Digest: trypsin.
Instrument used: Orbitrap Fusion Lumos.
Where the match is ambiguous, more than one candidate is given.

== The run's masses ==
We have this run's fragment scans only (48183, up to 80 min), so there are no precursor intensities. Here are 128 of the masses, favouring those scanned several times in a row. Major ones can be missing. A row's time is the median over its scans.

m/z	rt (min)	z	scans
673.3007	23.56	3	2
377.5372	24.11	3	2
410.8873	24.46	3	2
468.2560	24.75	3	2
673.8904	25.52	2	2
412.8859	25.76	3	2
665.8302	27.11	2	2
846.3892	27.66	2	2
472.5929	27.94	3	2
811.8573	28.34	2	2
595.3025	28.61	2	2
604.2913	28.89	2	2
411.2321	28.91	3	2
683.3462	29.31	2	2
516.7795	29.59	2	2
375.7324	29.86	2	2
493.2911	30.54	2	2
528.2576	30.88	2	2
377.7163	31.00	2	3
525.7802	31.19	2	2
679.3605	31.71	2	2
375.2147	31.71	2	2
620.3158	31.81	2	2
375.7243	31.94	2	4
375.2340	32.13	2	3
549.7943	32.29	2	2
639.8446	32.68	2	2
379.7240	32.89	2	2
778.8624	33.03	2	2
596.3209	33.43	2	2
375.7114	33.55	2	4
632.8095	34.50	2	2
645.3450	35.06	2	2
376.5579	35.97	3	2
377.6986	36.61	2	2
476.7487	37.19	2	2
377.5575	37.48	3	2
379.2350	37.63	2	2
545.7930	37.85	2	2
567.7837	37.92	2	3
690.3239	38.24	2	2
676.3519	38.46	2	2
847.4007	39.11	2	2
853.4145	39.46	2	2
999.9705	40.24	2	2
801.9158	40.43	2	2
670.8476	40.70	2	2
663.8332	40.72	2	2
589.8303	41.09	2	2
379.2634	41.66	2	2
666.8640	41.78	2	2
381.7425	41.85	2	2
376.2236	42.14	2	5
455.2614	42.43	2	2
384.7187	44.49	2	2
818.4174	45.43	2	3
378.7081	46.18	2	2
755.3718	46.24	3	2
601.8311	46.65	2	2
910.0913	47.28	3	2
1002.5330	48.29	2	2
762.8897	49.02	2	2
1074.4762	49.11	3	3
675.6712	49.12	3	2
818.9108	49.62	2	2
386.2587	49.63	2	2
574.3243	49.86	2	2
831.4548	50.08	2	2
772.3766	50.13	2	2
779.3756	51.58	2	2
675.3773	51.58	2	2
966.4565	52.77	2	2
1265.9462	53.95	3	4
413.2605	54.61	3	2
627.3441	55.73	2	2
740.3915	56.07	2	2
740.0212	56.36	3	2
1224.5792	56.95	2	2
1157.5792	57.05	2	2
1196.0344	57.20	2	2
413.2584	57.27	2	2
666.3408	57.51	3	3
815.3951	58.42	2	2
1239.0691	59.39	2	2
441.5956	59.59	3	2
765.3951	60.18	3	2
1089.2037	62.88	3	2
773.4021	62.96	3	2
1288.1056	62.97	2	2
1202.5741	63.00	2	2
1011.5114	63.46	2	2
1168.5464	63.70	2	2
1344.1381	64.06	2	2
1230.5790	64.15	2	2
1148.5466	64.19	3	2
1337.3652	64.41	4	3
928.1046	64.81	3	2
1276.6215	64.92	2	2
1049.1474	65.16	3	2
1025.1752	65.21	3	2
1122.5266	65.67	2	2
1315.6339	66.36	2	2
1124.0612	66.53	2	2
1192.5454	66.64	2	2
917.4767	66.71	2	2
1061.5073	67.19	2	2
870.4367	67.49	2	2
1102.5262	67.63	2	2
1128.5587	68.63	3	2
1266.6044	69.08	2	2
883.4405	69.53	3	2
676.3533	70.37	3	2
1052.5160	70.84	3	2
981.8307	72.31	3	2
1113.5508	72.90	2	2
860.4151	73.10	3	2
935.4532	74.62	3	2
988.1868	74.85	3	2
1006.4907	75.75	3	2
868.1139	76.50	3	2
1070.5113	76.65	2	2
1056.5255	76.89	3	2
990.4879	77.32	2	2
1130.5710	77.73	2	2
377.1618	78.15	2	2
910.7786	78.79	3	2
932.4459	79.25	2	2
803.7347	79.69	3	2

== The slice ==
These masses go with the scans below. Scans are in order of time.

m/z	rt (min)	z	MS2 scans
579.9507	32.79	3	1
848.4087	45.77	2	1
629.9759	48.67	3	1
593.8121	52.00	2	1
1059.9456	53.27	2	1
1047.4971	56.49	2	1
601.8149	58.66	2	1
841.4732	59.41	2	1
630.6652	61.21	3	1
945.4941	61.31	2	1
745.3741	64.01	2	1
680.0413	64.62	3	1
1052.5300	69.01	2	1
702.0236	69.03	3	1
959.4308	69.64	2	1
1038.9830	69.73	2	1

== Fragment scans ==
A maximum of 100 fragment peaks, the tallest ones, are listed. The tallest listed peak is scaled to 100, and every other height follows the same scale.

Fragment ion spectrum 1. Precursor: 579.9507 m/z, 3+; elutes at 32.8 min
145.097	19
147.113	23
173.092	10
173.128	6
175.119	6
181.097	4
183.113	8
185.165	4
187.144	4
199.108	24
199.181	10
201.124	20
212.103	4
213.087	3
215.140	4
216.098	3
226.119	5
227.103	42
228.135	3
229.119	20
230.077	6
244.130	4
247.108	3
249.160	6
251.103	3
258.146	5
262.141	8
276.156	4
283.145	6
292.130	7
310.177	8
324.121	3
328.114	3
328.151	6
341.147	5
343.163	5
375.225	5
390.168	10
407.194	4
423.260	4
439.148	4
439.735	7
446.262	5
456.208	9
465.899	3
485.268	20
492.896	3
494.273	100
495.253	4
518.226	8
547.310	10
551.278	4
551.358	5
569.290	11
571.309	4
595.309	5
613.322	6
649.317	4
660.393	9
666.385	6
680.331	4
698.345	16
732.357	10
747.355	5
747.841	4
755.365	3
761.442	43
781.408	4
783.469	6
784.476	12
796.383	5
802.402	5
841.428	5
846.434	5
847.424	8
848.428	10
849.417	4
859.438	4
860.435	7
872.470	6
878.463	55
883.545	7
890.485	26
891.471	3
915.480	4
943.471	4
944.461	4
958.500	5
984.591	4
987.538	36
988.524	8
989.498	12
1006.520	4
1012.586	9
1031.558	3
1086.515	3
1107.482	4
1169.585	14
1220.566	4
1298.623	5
Match: IDNPEYQPDDKLYK
Probability: 0.99
Competing matches: none close
Peak labels: 147.113 is y1, 201.124 is a2, 229.119 is b2, 310.177 is y2, 328.114 is int PDD, 341.147 is int NPE, 343.163 is b3, 390.168 is int PEY, 423.260 is y3, 439.735 is y7 2+, 456.208 is int PDDK, 465.899 is y11 3+, 495.253 is y8-NH3 2+, 518.226 is int PEYQ, 551.358 is y4, 569.290 is int PDDKL, 666.385 is y5, 698.345 is y11 2+, 732.357 is int PDDKLY, 755.365 is y12 2+, 781.408 is y6, 878.463 is y7, 989.498 is y8-NH3, 1006.520 is y8, 1169.585 is y9, 1298.623 is y10

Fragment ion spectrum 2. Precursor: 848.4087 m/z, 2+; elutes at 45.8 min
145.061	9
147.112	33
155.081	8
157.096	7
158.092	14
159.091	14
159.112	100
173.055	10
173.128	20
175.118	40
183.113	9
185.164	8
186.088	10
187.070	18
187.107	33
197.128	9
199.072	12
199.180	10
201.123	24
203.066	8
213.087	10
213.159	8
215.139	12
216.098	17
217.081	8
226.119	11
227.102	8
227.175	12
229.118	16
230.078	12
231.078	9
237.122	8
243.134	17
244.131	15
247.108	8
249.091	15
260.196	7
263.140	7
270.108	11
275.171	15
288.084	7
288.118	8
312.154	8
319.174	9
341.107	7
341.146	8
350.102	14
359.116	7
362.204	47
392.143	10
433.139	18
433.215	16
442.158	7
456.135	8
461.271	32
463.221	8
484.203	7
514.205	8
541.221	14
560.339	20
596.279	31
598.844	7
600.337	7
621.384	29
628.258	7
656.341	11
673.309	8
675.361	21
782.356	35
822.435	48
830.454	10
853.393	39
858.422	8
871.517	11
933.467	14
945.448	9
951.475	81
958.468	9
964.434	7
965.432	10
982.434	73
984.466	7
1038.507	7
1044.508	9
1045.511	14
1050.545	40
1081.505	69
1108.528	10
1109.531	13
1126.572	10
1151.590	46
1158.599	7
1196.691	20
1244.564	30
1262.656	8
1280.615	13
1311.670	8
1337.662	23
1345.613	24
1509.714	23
Match: SVGDGETVEFDVVSGAK
Probability: 0.99
Competing matches: none close
Peak labels: 147.112 is y1, 159.112 is a2, 187.107 is b2, 201.123 is y2-NH3, 216.098 is int SGA, 226.119 is b3-H2O, 230.078 is int GDG, 244.131 is b3, 270.108 is int GET-H2O, 275.171 is y3, 288.118 is int GET, 341.146 is b4-H2O, 362.204 is y4, 392.143 is int EFD, 461.271 is y5, 560.339 is y6, 628.258 is b7-H2O, 675.361 is y7, 822.435 is y8, 933.467 is y9-H2O, 951.475 is y9, 1050.545 is y10, 1151.590 is y11, 1337.662 is y13, 1509.714 is y15

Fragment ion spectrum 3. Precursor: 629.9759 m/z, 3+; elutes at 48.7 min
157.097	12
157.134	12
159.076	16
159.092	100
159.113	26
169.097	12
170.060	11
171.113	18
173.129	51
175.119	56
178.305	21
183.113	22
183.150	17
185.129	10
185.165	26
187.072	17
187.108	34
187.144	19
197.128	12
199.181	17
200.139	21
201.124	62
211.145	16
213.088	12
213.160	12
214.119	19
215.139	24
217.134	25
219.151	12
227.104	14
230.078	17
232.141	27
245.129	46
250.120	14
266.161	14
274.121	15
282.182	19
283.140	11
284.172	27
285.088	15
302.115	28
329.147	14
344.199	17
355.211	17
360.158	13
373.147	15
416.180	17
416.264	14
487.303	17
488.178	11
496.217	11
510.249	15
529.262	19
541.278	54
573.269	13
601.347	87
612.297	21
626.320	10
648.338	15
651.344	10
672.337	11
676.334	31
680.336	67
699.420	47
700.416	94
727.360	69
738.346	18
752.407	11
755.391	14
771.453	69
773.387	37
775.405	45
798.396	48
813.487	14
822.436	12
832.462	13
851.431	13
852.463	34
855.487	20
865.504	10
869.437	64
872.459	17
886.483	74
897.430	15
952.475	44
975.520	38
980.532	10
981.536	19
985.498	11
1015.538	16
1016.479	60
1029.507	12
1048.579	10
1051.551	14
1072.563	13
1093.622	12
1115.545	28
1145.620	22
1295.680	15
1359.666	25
Match: ISVNDPFVM[+15.9949]AAWGEAHK
Probability: 0.99
Competing matches: none close
Peak labels: 159.092 is Imm-W, 173.129 is a2, 183.113 is b2-H2O, 201.124 is b2, 266.161 is y2-H2O, 282.182 is b3-H2O, 284.172 is y2, 329.147 is int VND, 344.199 is int PFV, 355.211 is y3, 360.158 is int DPF, 416.180 is int SVND, 529.262 is b5, 541.278 is y5, 626.320 is b6, 648.338 is y12-CH4SO 2+, 680.336 is y12 2+, 727.360 is y6, 755.391 is b7-H2O, 773.387 is b7, 798.396 is y7, 851.431 is y8-H2O, 869.437 is y8, 872.459 is b8, 952.475 is y9-CH4SO, 1016.479 is y9, 1115.545 is y10, 1359.666 is y12

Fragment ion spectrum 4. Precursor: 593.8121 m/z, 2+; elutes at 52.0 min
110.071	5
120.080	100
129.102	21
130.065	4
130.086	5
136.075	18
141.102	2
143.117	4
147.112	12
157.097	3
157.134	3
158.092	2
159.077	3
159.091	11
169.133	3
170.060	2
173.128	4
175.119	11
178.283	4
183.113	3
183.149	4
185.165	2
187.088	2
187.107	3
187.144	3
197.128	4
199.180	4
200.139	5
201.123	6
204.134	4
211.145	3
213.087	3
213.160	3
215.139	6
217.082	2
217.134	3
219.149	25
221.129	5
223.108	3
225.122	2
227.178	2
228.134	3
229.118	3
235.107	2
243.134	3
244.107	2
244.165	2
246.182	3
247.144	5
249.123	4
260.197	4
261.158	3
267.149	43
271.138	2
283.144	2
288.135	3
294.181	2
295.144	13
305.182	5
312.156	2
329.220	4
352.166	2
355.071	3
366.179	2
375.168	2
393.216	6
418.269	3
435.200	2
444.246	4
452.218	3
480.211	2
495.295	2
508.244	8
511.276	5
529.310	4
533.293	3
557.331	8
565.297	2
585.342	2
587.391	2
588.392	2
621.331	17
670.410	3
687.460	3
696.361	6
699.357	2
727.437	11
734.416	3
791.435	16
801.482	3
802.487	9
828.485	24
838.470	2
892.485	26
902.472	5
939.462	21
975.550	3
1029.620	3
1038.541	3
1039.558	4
Match: FFTGILDM[+15.9949]VK
Probability: 0.99
Competing matches: none close
Peak labels: 120.080 is Imm-F, 129.102 is y1-H2O, 130.086 is y1-NH3, 147.112 is y1, 246.182 is y2, 267.149 is a2, 295.144 is b2, 329.220 is y3-CH4SO, 393.216 is y3, 435.200 is b4-H2O, 444.246 is y4-CH4SO, 508.244 is y4, 511.276 is y9-H2O 2+, 557.331 is y5-CH4SO, 621.331 is y5, 670.410 is y6-CH4SO, 727.437 is y7-CH4SO, 734.416 is y6, 791.435 is y7, 828.485 is y8-CH4SO, 892.485 is y8, 975.550 is y9-CH4SO, 1039.558 is y9

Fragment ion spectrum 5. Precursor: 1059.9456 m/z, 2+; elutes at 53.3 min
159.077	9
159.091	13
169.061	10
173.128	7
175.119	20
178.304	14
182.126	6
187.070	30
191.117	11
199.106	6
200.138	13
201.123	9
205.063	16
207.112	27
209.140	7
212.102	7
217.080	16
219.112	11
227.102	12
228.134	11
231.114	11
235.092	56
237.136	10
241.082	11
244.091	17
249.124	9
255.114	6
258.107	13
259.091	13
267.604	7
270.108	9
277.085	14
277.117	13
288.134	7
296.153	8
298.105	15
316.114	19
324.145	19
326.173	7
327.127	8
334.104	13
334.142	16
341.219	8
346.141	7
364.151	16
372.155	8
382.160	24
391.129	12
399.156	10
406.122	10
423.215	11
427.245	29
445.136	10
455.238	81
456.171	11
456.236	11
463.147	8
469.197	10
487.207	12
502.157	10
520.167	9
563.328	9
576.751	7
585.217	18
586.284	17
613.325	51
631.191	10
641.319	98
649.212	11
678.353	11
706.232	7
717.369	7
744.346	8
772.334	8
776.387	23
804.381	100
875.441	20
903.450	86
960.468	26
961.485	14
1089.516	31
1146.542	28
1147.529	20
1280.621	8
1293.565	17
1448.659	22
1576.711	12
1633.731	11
Match: AFVHWYVGEGM[+15.9949]EEGEFSE
Probability: 0.99
Competing matches: none close
Peak labels: 159.077 is int GE-CO, 159.091 is Imm-W, 169.061 is int GE-H2O, 187.070 is int GE, 191.117 is a2, 205.063 is int GM[+15.9949], 209.140 is int VH-CO, 217.080 is y2-H2O, 219.112 is b2, 235.092 is y2, 237.136 is int VH, 241.082 is int EE-H2O, 244.091 is int GEG, 249.124 is int EF-CO, 259.091 is int EE, 277.085 is int M[+15.9949]E, 277.117 is int EF, 298.105 is int EEG-H2O, 316.114 is int EEG, 324.145 is int HW, 334.104 is int EGM[+15.9949], 364.151 is y3-H2O, 382.160 is y3, 391.129 is int GEGM[+15.9949], 423.215 is int VHW, 427.245 is a4, 455.238 is b4, 463.147 is int EGM[+15.9949]E, 487.207 is int HWY, 613.325 is a5, 641.319 is b5, 776.387 is a6, 804.381 is b6, 903.450 is b7, 960.468 is b8, 1089.516 is b9, 1146.542 is b10, 1293.565 is b11

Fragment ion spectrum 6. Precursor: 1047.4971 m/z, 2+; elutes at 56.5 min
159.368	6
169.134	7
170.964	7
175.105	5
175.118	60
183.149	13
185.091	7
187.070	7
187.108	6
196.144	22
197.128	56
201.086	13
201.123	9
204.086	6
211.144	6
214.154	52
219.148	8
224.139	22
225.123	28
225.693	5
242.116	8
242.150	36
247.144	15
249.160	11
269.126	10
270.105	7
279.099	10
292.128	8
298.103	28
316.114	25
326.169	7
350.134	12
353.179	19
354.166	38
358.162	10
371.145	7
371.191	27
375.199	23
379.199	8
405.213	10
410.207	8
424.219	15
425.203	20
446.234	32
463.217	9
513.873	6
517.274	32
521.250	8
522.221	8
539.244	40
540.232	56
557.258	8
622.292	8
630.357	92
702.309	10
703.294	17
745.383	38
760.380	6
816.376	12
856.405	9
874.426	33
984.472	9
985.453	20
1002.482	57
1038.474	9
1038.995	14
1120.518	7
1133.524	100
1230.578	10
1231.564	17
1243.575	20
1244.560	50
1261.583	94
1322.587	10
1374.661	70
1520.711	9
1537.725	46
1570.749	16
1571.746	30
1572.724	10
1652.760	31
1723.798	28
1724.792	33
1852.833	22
Match: QLEADYLQMQEDLAAAER
Probability: 0.99
Competing matches: none close
Peak labels: 175.118 is y1, 187.070 is int AD, 201.086 is int EA, 214.154 is a2, 224.139 is b2-H2O, 225.123 is b2-NH3, 242.150 is b2, 279.099 is int DY, 298.103 is int EAD-H2O, 316.114 is int EAD, 350.134 is int ADY, 353.179 is b3-H2O, 354.166 is b3-NH3, 358.162 is int EDL, 371.191 is b3, 375.199 is y3, 405.213 is int YLQ, 424.219 is b4-H2O, 425.203 is b4-NH3, 446.234 is y4, 463.217 is int ADYL, 517.274 is y5, 539.244 is b5-H2O, 540.232 is b5-NH3, 557.258 is b5, 622.292 is y11-H2O 2+, 630.357 is y6, 702.309 is b6-H2O, 703.294 is b6-NH3, 745.383 is y7, 816.376 is b7-NH3, 856.405 is y8-H2O, 874.426 is y8, 984.472 is y9-H2O, 985.453 is y9-NH3, 1002.482 is y9, 1038.474 is p-H2O 2+, 1133.524 is y10, 1243.575 is y11-H2O, 1244.560 is y11-NH3, 1261.583 is y11, 1374.661 is y12, 1520.711 is y13-NH3, 1537.725 is y13, 1652.760 is y14, 1723.798 is y15, 1724.792 is y15 M+1, 1852.833 is y16

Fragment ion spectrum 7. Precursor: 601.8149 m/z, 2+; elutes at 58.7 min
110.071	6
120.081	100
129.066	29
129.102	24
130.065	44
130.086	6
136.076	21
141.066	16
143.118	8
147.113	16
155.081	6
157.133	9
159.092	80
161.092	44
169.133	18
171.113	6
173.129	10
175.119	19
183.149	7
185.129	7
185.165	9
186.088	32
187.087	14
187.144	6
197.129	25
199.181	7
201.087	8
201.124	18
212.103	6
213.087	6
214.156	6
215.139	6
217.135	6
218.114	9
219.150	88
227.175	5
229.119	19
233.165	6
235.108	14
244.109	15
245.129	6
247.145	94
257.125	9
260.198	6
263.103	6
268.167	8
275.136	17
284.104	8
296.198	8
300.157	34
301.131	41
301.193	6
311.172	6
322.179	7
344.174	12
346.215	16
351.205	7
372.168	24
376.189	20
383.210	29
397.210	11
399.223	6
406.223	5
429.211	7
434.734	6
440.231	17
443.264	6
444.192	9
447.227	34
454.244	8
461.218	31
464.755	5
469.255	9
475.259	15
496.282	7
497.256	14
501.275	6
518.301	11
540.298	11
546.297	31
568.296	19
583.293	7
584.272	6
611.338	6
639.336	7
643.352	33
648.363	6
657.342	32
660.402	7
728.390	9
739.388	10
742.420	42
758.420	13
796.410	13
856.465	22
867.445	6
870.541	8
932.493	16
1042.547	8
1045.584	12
Match: VFVEAPVWGGAA
Probability: 0.99
Competing matches: none close
Peak labels: 120.081 is Imm-F, 159.092 is Imm-W, 161.092 is y2, 186.088 is int GGA, 218.114 is y3, 219.150 is a2, 247.145 is b2, 257.125 is y4-H2O, 268.167 is int APV, 275.136 is y4, 300.157 is int VEA, 301.131 is int WGG, 346.215 is b3, 372.168 is int WGGA, 376.189 is int FVE, 383.210 is int PVW, 397.210 is int VEAP, 440.231 is int PVWG, 447.227 is int FVEA, 461.218 is y5, 475.259 is b4, 497.256 is int PVWGG, 518.301 is a5, 546.297 is b5, 568.296 is int PVWGGA, 643.352 is b6, 657.342 is y7, 742.420 is b7, 1042.547 is b10

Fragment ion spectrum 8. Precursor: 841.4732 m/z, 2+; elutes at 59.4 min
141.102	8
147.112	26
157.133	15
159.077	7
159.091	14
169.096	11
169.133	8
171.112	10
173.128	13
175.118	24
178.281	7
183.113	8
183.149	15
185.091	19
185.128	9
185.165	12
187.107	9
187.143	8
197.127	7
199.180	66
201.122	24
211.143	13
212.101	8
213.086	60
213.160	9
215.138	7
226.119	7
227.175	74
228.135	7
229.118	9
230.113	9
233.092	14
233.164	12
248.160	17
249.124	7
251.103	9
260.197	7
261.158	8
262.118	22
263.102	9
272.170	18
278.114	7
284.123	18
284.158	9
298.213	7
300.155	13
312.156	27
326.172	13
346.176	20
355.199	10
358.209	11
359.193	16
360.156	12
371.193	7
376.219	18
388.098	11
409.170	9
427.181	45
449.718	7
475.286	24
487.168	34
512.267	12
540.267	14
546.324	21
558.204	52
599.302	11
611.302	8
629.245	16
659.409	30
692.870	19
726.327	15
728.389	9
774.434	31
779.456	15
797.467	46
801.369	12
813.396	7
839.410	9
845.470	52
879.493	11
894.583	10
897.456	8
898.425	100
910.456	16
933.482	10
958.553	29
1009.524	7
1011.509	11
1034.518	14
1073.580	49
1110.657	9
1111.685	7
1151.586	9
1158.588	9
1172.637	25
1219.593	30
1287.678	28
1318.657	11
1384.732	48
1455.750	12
Match: LLAPDVDLADLAVQTK
Probability: 0.99
Competing matches: none close
Peak labels: 147.112 is y1, 199.180 is a2, 227.175 is b2, 248.160 is y2, 284.123 is int APD, 298.213 is b3, 300.155 is int DLA, 312.156 is int PDV, 358.209 is y3-H2O, 359.193 is y3-NH3, 371.193 is int ADLA, 376.219 is y3, 427.181 is int PDVD, 475.286 is y4, 540.267 is int PDVDL, 546.324 is y5, 611.302 is int PDVDLA, 659.409 is y6, 692.870 is y13 2+, 728.389 is y14 2+, 774.434 is y7, 845.470 is y8, 958.553 is y9, 1073.580 is y10, 1172.637 is y11, 1287.678 is y12, 1384.732 is y13

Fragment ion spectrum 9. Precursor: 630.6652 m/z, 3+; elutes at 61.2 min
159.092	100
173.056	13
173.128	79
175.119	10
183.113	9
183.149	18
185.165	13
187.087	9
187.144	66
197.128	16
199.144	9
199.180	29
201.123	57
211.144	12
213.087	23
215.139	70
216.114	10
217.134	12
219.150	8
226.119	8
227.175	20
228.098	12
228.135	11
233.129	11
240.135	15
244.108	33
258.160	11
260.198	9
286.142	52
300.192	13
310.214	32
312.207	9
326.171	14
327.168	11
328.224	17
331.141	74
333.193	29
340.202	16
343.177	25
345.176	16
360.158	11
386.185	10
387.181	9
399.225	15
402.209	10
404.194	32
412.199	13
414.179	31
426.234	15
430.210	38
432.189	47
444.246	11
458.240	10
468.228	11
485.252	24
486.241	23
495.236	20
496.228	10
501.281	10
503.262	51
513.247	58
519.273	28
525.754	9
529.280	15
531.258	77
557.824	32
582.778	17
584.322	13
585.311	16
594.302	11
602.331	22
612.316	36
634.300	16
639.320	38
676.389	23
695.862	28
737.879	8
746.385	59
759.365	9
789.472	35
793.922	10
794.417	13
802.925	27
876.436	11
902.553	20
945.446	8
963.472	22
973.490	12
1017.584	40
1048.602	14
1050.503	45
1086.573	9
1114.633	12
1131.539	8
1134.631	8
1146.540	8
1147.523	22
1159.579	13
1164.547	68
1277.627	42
Match: GDILTLLNSSNKDWWK
Probability: 0.99
Competing matches: none close
Peak labels: 159.092 is Imm-W, 173.056 is b2, 286.142 is b3, 310.214 is int ILT-H2O, 328.224 is int ILT, 333.193 is y2, 399.225 is b4, 430.210 is y6-NH3 2+, 519.273 is y3, 525.754 is y8 2+, 582.778 is y9 2+, 634.300 is y4, 639.320 is y10 2+, 695.862 is y11 2+, 737.879 is y12-NH3 2+, 746.385 is y12 2+, 793.922 is y13-H2O 2+, 794.417 is y13-NH3 2+, 802.925 is y13 2+, 876.436 is y6, 963.472 is y7, 1050.503 is y8, 1146.540 is y9-H2O, 1147.523 is y9-NH3, 1164.547 is y9, 1277.627 is y10

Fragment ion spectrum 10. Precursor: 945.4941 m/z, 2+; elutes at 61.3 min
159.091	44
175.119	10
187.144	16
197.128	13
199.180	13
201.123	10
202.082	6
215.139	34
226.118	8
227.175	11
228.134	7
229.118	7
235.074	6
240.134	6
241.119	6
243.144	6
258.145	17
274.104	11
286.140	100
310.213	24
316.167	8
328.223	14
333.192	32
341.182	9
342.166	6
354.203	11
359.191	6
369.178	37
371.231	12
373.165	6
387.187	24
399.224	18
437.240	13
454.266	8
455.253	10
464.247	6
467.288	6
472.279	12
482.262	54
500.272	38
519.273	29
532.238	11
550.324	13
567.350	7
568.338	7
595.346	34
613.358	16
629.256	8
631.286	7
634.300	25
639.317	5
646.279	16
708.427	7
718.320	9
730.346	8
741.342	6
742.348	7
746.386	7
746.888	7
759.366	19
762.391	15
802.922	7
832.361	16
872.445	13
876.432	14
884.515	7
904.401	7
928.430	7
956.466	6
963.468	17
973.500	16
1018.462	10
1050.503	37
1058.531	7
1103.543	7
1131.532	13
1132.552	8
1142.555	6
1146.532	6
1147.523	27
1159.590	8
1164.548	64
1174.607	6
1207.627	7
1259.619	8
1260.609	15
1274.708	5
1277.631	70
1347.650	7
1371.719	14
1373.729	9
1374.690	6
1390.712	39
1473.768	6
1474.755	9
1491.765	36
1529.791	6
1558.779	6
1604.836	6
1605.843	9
The same neutral mass as scan 9, in a different charge state and at about the same time. The peaks in common include that scan's y6, y7, y8, y9, y10, y10 2+, y12 2+ and y13 2+.
Match: GDILTLLNSSNKDWWK
Probability: 0.99
Competing matches: none close
Peak labels: 159.091 is Imm-W, 187.144 is int LT-CO, 197.128 is int LT-H2O, 199.180 is int IL-CO, 201.123 is int DI-CO, 202.082 is int NS, 215.139 is int LT, 227.175 is int IL, 228.134 is int LN, 229.118 is int DI, 243.144 is int NK, 258.145 is a3, 286.140 is b3, 310.213 is int ILT-H2O, 316.167 is y2-NH3, 328.223 is int ILT, 333.192 is y2, 371.231 is a4, 373.165 is int WW, 399.224 is b4, 472.279 is a5, 482.262 is b5-H2O, 500.272 is b5, 519.273 is y3, 595.346 is b6-H2O, 613.358 is b6, 634.300 is y4, 639.317 is y10 2+, 708.427 is b7-H2O, 746.386 is y12 2+, 746.888 is y12 2+ M+1, 762.391 is y5, 802.922 is y13 2+, 872.445 is b15 2+, 876.432 is y6, 963.468 is y7, 1050.503 is y8, 1146.532 is y9-H2O, 1147.523 is y9-NH3, 1164.548 is y9, 1259.619 is y10-H2O, 1260.609 is y10-NH3, 1277.631 is y10, 1371.719 is b13, 1390.712 is y11, 1473.768 is y12-H2O, 1491.765 is y12, 1604.836 is y13, 1605.843 is y13 M+1

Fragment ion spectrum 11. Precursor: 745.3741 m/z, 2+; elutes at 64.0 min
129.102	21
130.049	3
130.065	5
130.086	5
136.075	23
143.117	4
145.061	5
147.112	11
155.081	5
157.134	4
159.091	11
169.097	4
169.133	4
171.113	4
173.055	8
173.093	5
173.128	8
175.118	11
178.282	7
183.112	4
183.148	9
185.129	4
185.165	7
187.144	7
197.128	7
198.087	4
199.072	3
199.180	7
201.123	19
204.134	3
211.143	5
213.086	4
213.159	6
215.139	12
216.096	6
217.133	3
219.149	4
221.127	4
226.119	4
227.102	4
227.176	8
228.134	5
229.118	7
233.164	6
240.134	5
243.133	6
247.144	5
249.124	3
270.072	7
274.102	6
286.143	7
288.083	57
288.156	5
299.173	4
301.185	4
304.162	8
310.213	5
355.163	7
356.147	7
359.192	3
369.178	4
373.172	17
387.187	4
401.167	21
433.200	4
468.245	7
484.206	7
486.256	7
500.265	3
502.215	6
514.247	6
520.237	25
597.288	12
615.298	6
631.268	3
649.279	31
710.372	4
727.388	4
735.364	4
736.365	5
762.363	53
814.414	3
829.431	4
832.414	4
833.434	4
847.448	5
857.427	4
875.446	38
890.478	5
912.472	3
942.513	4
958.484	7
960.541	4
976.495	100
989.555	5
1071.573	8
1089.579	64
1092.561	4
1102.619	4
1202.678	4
Match: EGDVLTLLESERE
Probability: 0.99
Competing matches: none close
Peak labels: 130.049 is y1-H2O, 145.061 is int GD-CO, 173.055 is int GD, 185.165 is int VL-CO, 187.144 is int LT-CO, 197.128 is int LT-H2O, 199.180 is int LL-CO, 213.159 is int VL, 215.139 is int LT, 227.176 is int LL, 243.133 is int LE, 274.102 is a3, 304.162 is y2, 373.172 is y6-NH3 2+, 401.167 is b4, 433.200 is y3, 486.256 is a5, 514.247 is b5, 520.237 is y4, 597.288 is b6-H2O, 615.298 is b6, 631.268 is y5-H2O, 649.279 is y5, 710.372 is b7-H2O, 736.365 is p-H2O 2+, 762.363 is y6, 875.446 is y7, 958.484 is y8-H2O, 976.495 is y8, 1071.573 is y9-H2O, 1089.579 is y9

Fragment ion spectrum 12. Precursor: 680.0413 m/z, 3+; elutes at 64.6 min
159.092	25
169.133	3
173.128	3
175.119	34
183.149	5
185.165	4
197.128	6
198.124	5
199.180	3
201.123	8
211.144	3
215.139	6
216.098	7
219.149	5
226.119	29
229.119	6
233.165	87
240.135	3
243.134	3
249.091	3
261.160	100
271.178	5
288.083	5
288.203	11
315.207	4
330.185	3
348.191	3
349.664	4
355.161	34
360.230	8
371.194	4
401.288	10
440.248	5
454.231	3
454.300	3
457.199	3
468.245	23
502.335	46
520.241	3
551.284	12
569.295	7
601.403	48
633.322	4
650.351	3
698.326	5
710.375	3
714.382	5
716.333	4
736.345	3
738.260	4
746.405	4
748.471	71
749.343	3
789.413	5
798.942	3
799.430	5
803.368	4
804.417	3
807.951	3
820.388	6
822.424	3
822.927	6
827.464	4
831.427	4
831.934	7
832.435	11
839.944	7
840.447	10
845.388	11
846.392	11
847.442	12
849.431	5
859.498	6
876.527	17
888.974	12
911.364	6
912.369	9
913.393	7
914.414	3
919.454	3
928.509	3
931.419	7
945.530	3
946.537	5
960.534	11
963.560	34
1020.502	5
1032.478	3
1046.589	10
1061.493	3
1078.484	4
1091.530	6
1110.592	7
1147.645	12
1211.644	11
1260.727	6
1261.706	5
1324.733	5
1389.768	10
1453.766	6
Match: FLVPQELTM[+15.9949]SQFVTIIR
Probability: 0.99
Competing matches: none close
Peak labels: 169.133 is int VP-CO, 173.128 is int VT-CO, 175.119 is y1, 197.128 is int VP, 198.124 is int PQ-CO, 201.123 is int VT, 215.139 is int LT, 216.098 is int SQ, 226.119 is int PQ, 233.165 is a2, 243.134 is int EL, 249.091 is int TM[+15.9949], 261.160 is b2, 271.178 is y2-NH3, 288.203 is y2, 348.191 is int FVT, 355.161 is int PQE, 360.230 is b3, 371.194 is int QEL, 401.288 is y3, 454.231 is int VPQE, 468.245 is int PQEL, 502.335 is y4, 569.295 is int PQELT, 601.403 is y5, 714.382 is b6, 748.471 is y6, 807.951 is y14-CH4SO 2+, 827.464 is b7, 831.427 is y14-NH3 2+, 831.934 is y14-NH3 2+ M+1, 832.435 is y14-NH3 2+ M+2, 839.944 is y14 2+, 840.447 is y14 2+ M+1, 859.498 is y7-NH3, 876.527 is y7, 928.509 is b8, 946.537 is y8-NH3, 963.560 is y8, 1110.592 is y9, 1147.645 is y10-CH4SO, 1211.644 is y10, 1260.727 is y11-CH4SO, 1324.733 is y11, 1389.768 is y12-CH4SO, 1453.766 is y12

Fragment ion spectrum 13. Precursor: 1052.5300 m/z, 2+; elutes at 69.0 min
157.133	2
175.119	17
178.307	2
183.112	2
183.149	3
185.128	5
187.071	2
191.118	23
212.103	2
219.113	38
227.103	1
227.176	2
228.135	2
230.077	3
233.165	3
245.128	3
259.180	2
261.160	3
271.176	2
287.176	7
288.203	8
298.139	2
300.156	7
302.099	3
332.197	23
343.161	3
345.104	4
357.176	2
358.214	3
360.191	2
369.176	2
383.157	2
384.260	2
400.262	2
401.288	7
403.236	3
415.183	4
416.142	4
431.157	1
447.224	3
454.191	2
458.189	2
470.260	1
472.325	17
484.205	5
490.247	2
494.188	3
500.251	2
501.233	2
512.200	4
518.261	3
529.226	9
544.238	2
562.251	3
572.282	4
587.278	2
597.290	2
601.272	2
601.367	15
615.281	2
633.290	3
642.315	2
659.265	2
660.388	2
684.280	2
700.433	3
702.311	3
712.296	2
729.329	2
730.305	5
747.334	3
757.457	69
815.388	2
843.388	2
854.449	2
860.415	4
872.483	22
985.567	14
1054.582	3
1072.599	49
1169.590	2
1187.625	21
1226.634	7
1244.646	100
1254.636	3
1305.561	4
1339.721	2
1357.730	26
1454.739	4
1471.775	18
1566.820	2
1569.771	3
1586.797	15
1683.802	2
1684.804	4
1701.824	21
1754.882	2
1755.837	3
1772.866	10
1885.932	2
Match: AFLADDNLGDSLDGVEALIR
Probability: 0.99
Competing matches: none close
Peak labels: 157.133 is int LA-CO, 175.119 is y1, 185.128 is int LA, 187.071 is int AD, 191.118 is a2, 219.113 is b2, 227.176 is int LI, 228.135 is int NL, 230.077 is int DN, 233.165 is int FL-CO, 261.160 is int FL, 271.176 is y2-NH3, 288.203 is y2, 300.156 is int LAD, 302.099 is int ADD, 332.197 is b3, 343.161 is int DNL, 345.104 is int DDN, 357.176 is int GVEA, 384.260 is y3-NH3, 401.288 is y3, 403.236 is b4, 415.183 is int LADD, 416.142 is int ADDN, 447.224 is int FLAD, 458.189 is int DDNL, 472.325 is y4, 500.251 is b5-H2O, 518.261 is b5, 601.367 is y5, 615.281 is b6-H2O, 633.290 is b6, 700.433 is y6, 730.305 is b7-NH3, 747.334 is b7, 757.457 is y7, 843.388 is b8-NH3, 860.415 is b8, 872.483 is y8, 985.567 is y9, 1054.582 is y10-H2O, 1072.599 is y10, 1187.625 is y11, 1226.634 is y12-H2O, 1244.646 is y12, 1339.721 is y13-H2O, 1357.730 is y13, 1454.739 is y14-NH3, 1471.775 is y14, 1569.771 is y15-NH3, 1586.797 is y15, 1684.804 is y16-NH3, 1701.824 is y16, 1755.837 is y17-NH3, 1772.866 is y17

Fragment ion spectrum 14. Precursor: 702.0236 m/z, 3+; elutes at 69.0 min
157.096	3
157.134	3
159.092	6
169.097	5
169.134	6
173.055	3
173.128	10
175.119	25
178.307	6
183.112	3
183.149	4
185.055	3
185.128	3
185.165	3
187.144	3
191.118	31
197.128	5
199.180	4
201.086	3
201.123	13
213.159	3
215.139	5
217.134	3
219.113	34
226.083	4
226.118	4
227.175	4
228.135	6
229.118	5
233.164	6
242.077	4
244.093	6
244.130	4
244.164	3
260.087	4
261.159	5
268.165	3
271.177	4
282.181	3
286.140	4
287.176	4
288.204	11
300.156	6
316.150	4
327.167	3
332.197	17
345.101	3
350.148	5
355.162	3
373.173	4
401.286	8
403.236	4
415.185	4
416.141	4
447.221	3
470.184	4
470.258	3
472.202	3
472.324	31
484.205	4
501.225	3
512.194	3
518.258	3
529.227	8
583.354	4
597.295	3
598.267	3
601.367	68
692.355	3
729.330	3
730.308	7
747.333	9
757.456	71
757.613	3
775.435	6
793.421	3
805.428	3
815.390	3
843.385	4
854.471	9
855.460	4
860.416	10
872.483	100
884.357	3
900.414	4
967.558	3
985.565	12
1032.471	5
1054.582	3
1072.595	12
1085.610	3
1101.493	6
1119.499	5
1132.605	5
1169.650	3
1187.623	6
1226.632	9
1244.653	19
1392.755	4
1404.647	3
The same neutral mass as scan 13, in a different charge state and at about the same time. Recurring here: scan 13's y4, y5, y7, y8, y9, y10, y11 and y12.
Match: AFLADDNLGDSLDGVEALIR
Probability: 0.99
Competing matches: none close
Peak labels: 157.096 is int GV, 157.134 is int LA-CO, 173.055 is int GD, 173.128 is int SL-CO, 175.119 is y1, 183.112 is int SL-H2O, 185.128 is int LA, 191.118 is a2, 199.180 is int LI-CO, 201.086 is int EA, 201.123 is int SL, 219.113 is b2, 227.175 is int LI, 228.135 is int NL, 229.118 is int LD, 233.164 is int FL-CO, 242.077 is int GDS-H2O, 260.087 is int GDS, 261.159 is int FL, 271.177 is y2-NH3, 286.140 is int LGD, 288.204 is y2, 300.156 is int LAD, 316.150 is int DSL, 332.197 is b3, 373.173 is int LGDS, 401.286 is y3, 403.236 is b4, 415.185 is int LADD, 416.141 is int ADDN, 447.221 is int FLAD, 472.324 is y4, 518.258 is b5, 583.354 is y5-H2O, 601.367 is y5, 729.330 is b7-H2O, 730.308 is b7-NH3, 747.333 is b7, 757.456 is y7, 843.385 is b8-NH3, 854.471 is y8-H2O, 855.460 is y8-NH3, 860.416 is b8, 872.483 is y8, 900.414 is b9-NH3, 967.558 is y9-H2O, 985.565 is y9, 1032.471 is b10, 1054.582 is y10-H2O, 1072.595 is y10, 1101.493 is b11-H2O, 1119.499 is b11, 1187.623 is y11, 1226.632 is y12-H2O, 1244.653 is y12, 1404.647 is b14

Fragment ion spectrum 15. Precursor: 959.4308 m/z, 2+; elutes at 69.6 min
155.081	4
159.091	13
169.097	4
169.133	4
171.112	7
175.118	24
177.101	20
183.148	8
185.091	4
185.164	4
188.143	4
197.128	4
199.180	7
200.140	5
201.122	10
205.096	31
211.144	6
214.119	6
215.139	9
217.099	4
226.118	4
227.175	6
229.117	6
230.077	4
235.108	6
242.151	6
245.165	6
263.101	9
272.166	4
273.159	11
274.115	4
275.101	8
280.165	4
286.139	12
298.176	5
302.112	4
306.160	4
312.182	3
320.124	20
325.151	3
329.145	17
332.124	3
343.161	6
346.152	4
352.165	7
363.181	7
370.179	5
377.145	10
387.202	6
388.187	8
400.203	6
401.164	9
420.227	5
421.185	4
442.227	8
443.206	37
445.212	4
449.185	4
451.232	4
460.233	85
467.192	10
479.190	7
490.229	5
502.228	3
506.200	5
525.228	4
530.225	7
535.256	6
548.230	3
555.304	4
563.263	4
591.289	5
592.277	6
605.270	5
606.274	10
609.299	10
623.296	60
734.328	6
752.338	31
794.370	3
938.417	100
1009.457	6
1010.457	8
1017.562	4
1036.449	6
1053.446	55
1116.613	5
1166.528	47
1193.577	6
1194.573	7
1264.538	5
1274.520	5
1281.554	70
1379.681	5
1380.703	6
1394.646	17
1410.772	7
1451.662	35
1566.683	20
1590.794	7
Match: FGFDGLDLDWEYPGMR
Probability: 0.99
Competing matches: none close
Peak labels: 155.081 is int PG, 159.091 is Imm-W, 171.112 is int GL, 175.118 is y1, 177.101 is a2, 201.122 is int LD-CO, 205.096 is b2, 229.117 is int LD, 235.108 is int FD-CO, 263.101 is int FD, 286.139 is int DGL, 302.112 is int DW, 306.160 is y2, 320.124 is int GFD, 346.152 is y3-NH3, 352.165 is b3, 363.181 is y3, 377.145 is int GFDG, 401.164 is int DGLD, 443.206 is y4-NH3, 449.185 is b4-H2O, 460.233 is y4, 467.192 is b4, 479.190 is int WEY, 506.200 is b5-H2O, 530.225 is int DLDW, 606.274 is y5-NH3, 623.296 is y5, 938.417 is y7, 1053.446 is y8, 1264.538 is y10-NH3, 1281.554 is y10, 1394.646 is y11, 1451.662 is y12, 1566.683 is y13

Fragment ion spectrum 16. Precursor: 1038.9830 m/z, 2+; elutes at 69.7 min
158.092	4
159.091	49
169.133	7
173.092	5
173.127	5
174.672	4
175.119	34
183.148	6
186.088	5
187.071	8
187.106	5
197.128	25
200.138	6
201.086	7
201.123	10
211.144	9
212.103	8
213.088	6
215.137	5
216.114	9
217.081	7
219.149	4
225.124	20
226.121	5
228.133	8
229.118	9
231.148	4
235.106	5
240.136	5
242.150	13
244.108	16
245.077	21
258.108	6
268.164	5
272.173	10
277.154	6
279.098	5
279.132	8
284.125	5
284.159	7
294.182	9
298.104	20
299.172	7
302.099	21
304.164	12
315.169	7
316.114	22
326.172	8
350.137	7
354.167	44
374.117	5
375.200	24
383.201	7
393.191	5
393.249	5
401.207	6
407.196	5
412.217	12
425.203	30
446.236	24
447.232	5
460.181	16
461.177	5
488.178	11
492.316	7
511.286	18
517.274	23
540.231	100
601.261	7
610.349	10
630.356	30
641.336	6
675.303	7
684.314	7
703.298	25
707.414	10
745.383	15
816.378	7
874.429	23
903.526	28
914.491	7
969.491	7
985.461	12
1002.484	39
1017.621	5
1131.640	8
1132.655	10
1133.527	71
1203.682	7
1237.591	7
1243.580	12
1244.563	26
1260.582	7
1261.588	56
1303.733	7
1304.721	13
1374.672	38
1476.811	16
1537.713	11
Compared with scan 6, this peptide measures about 17.03 Da lighter. Recurring here: that scan's y5, y6, y7, y8, y9, y10, y11 and y12. Shifted by that mass: that scan's b2 to 225.124, b3 to 354.167, b5 to 540.231.
Match: [-17.0265]-QLEADYLQMQEDLAAAER
Probability: 0.99
Competing matches: none close
Peak labels: 158.092 is y1-NH3, 173.092 is int EA-CO, 175.119 is y1, 187.071 is int AD, 197.128 is a2, 201.086 is int EA, 201.123 is int DL-CO, 217.081 is int ED-CO, 225.124 is b2, 229.118 is int DL, 242.150 is int LQ, 245.077 is int ED, 258.108 is int QE, 277.154 is int YL, 279.098 is int DY, 298.104 is int EAD-H2O, 304.164 is y2, 316.114 is int EAD, 326.172 is a3, 350.137 is int ADY, 354.167 is b3, 375.200 is y3, 407.196 is b4-H2O, 425.203 is b4, 446.236 is y4, 517.274 is y5, 540.231 is b5, 630.356 is y6, 675.303 is a6, 703.298 is b6, 745.383 is y7, 816.378 is b7, 874.429 is y8, 985.461 is y9-NH3, 1002.484 is y9, 1133.527 is y10, 1243.580 is y11-H2O, 1244.563 is y11-NH3, 1261.588 is y11, 1374.672 is y12

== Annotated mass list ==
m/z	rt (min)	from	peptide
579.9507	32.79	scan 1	IDNPEYQPDDKLYK
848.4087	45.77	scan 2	SVGDGETVEFDVVSGAK
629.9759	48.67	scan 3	ISVNDPFVM[+15.9949]AAWGEAHK
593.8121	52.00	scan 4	FFTGILDM[+15.9949]VK
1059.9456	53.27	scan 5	AFVHWYVGEGM[+15.9949]EEGEFSE
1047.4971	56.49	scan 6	QLEADYLQMQEDLAAAER
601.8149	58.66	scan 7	VFVEAPVWGGAA
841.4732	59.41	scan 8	LLAPDVDLADLAVQTK
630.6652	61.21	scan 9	GDILTLLNSSNKDWWK
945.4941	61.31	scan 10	GDILTLLNSSNKDWWK
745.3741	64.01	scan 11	EGDVLTLLESERE
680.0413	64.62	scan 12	FLVPQELTM[+15.9949]SQFVTIIR
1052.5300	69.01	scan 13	AFLADDNLGDSLDGVEALIR
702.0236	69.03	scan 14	AFLADDNLGDSLDGVEALIR
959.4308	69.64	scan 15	FGFDGLDLDWEYPGMR
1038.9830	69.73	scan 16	[-17.0265]-QLEADYLQMQEDLAAAER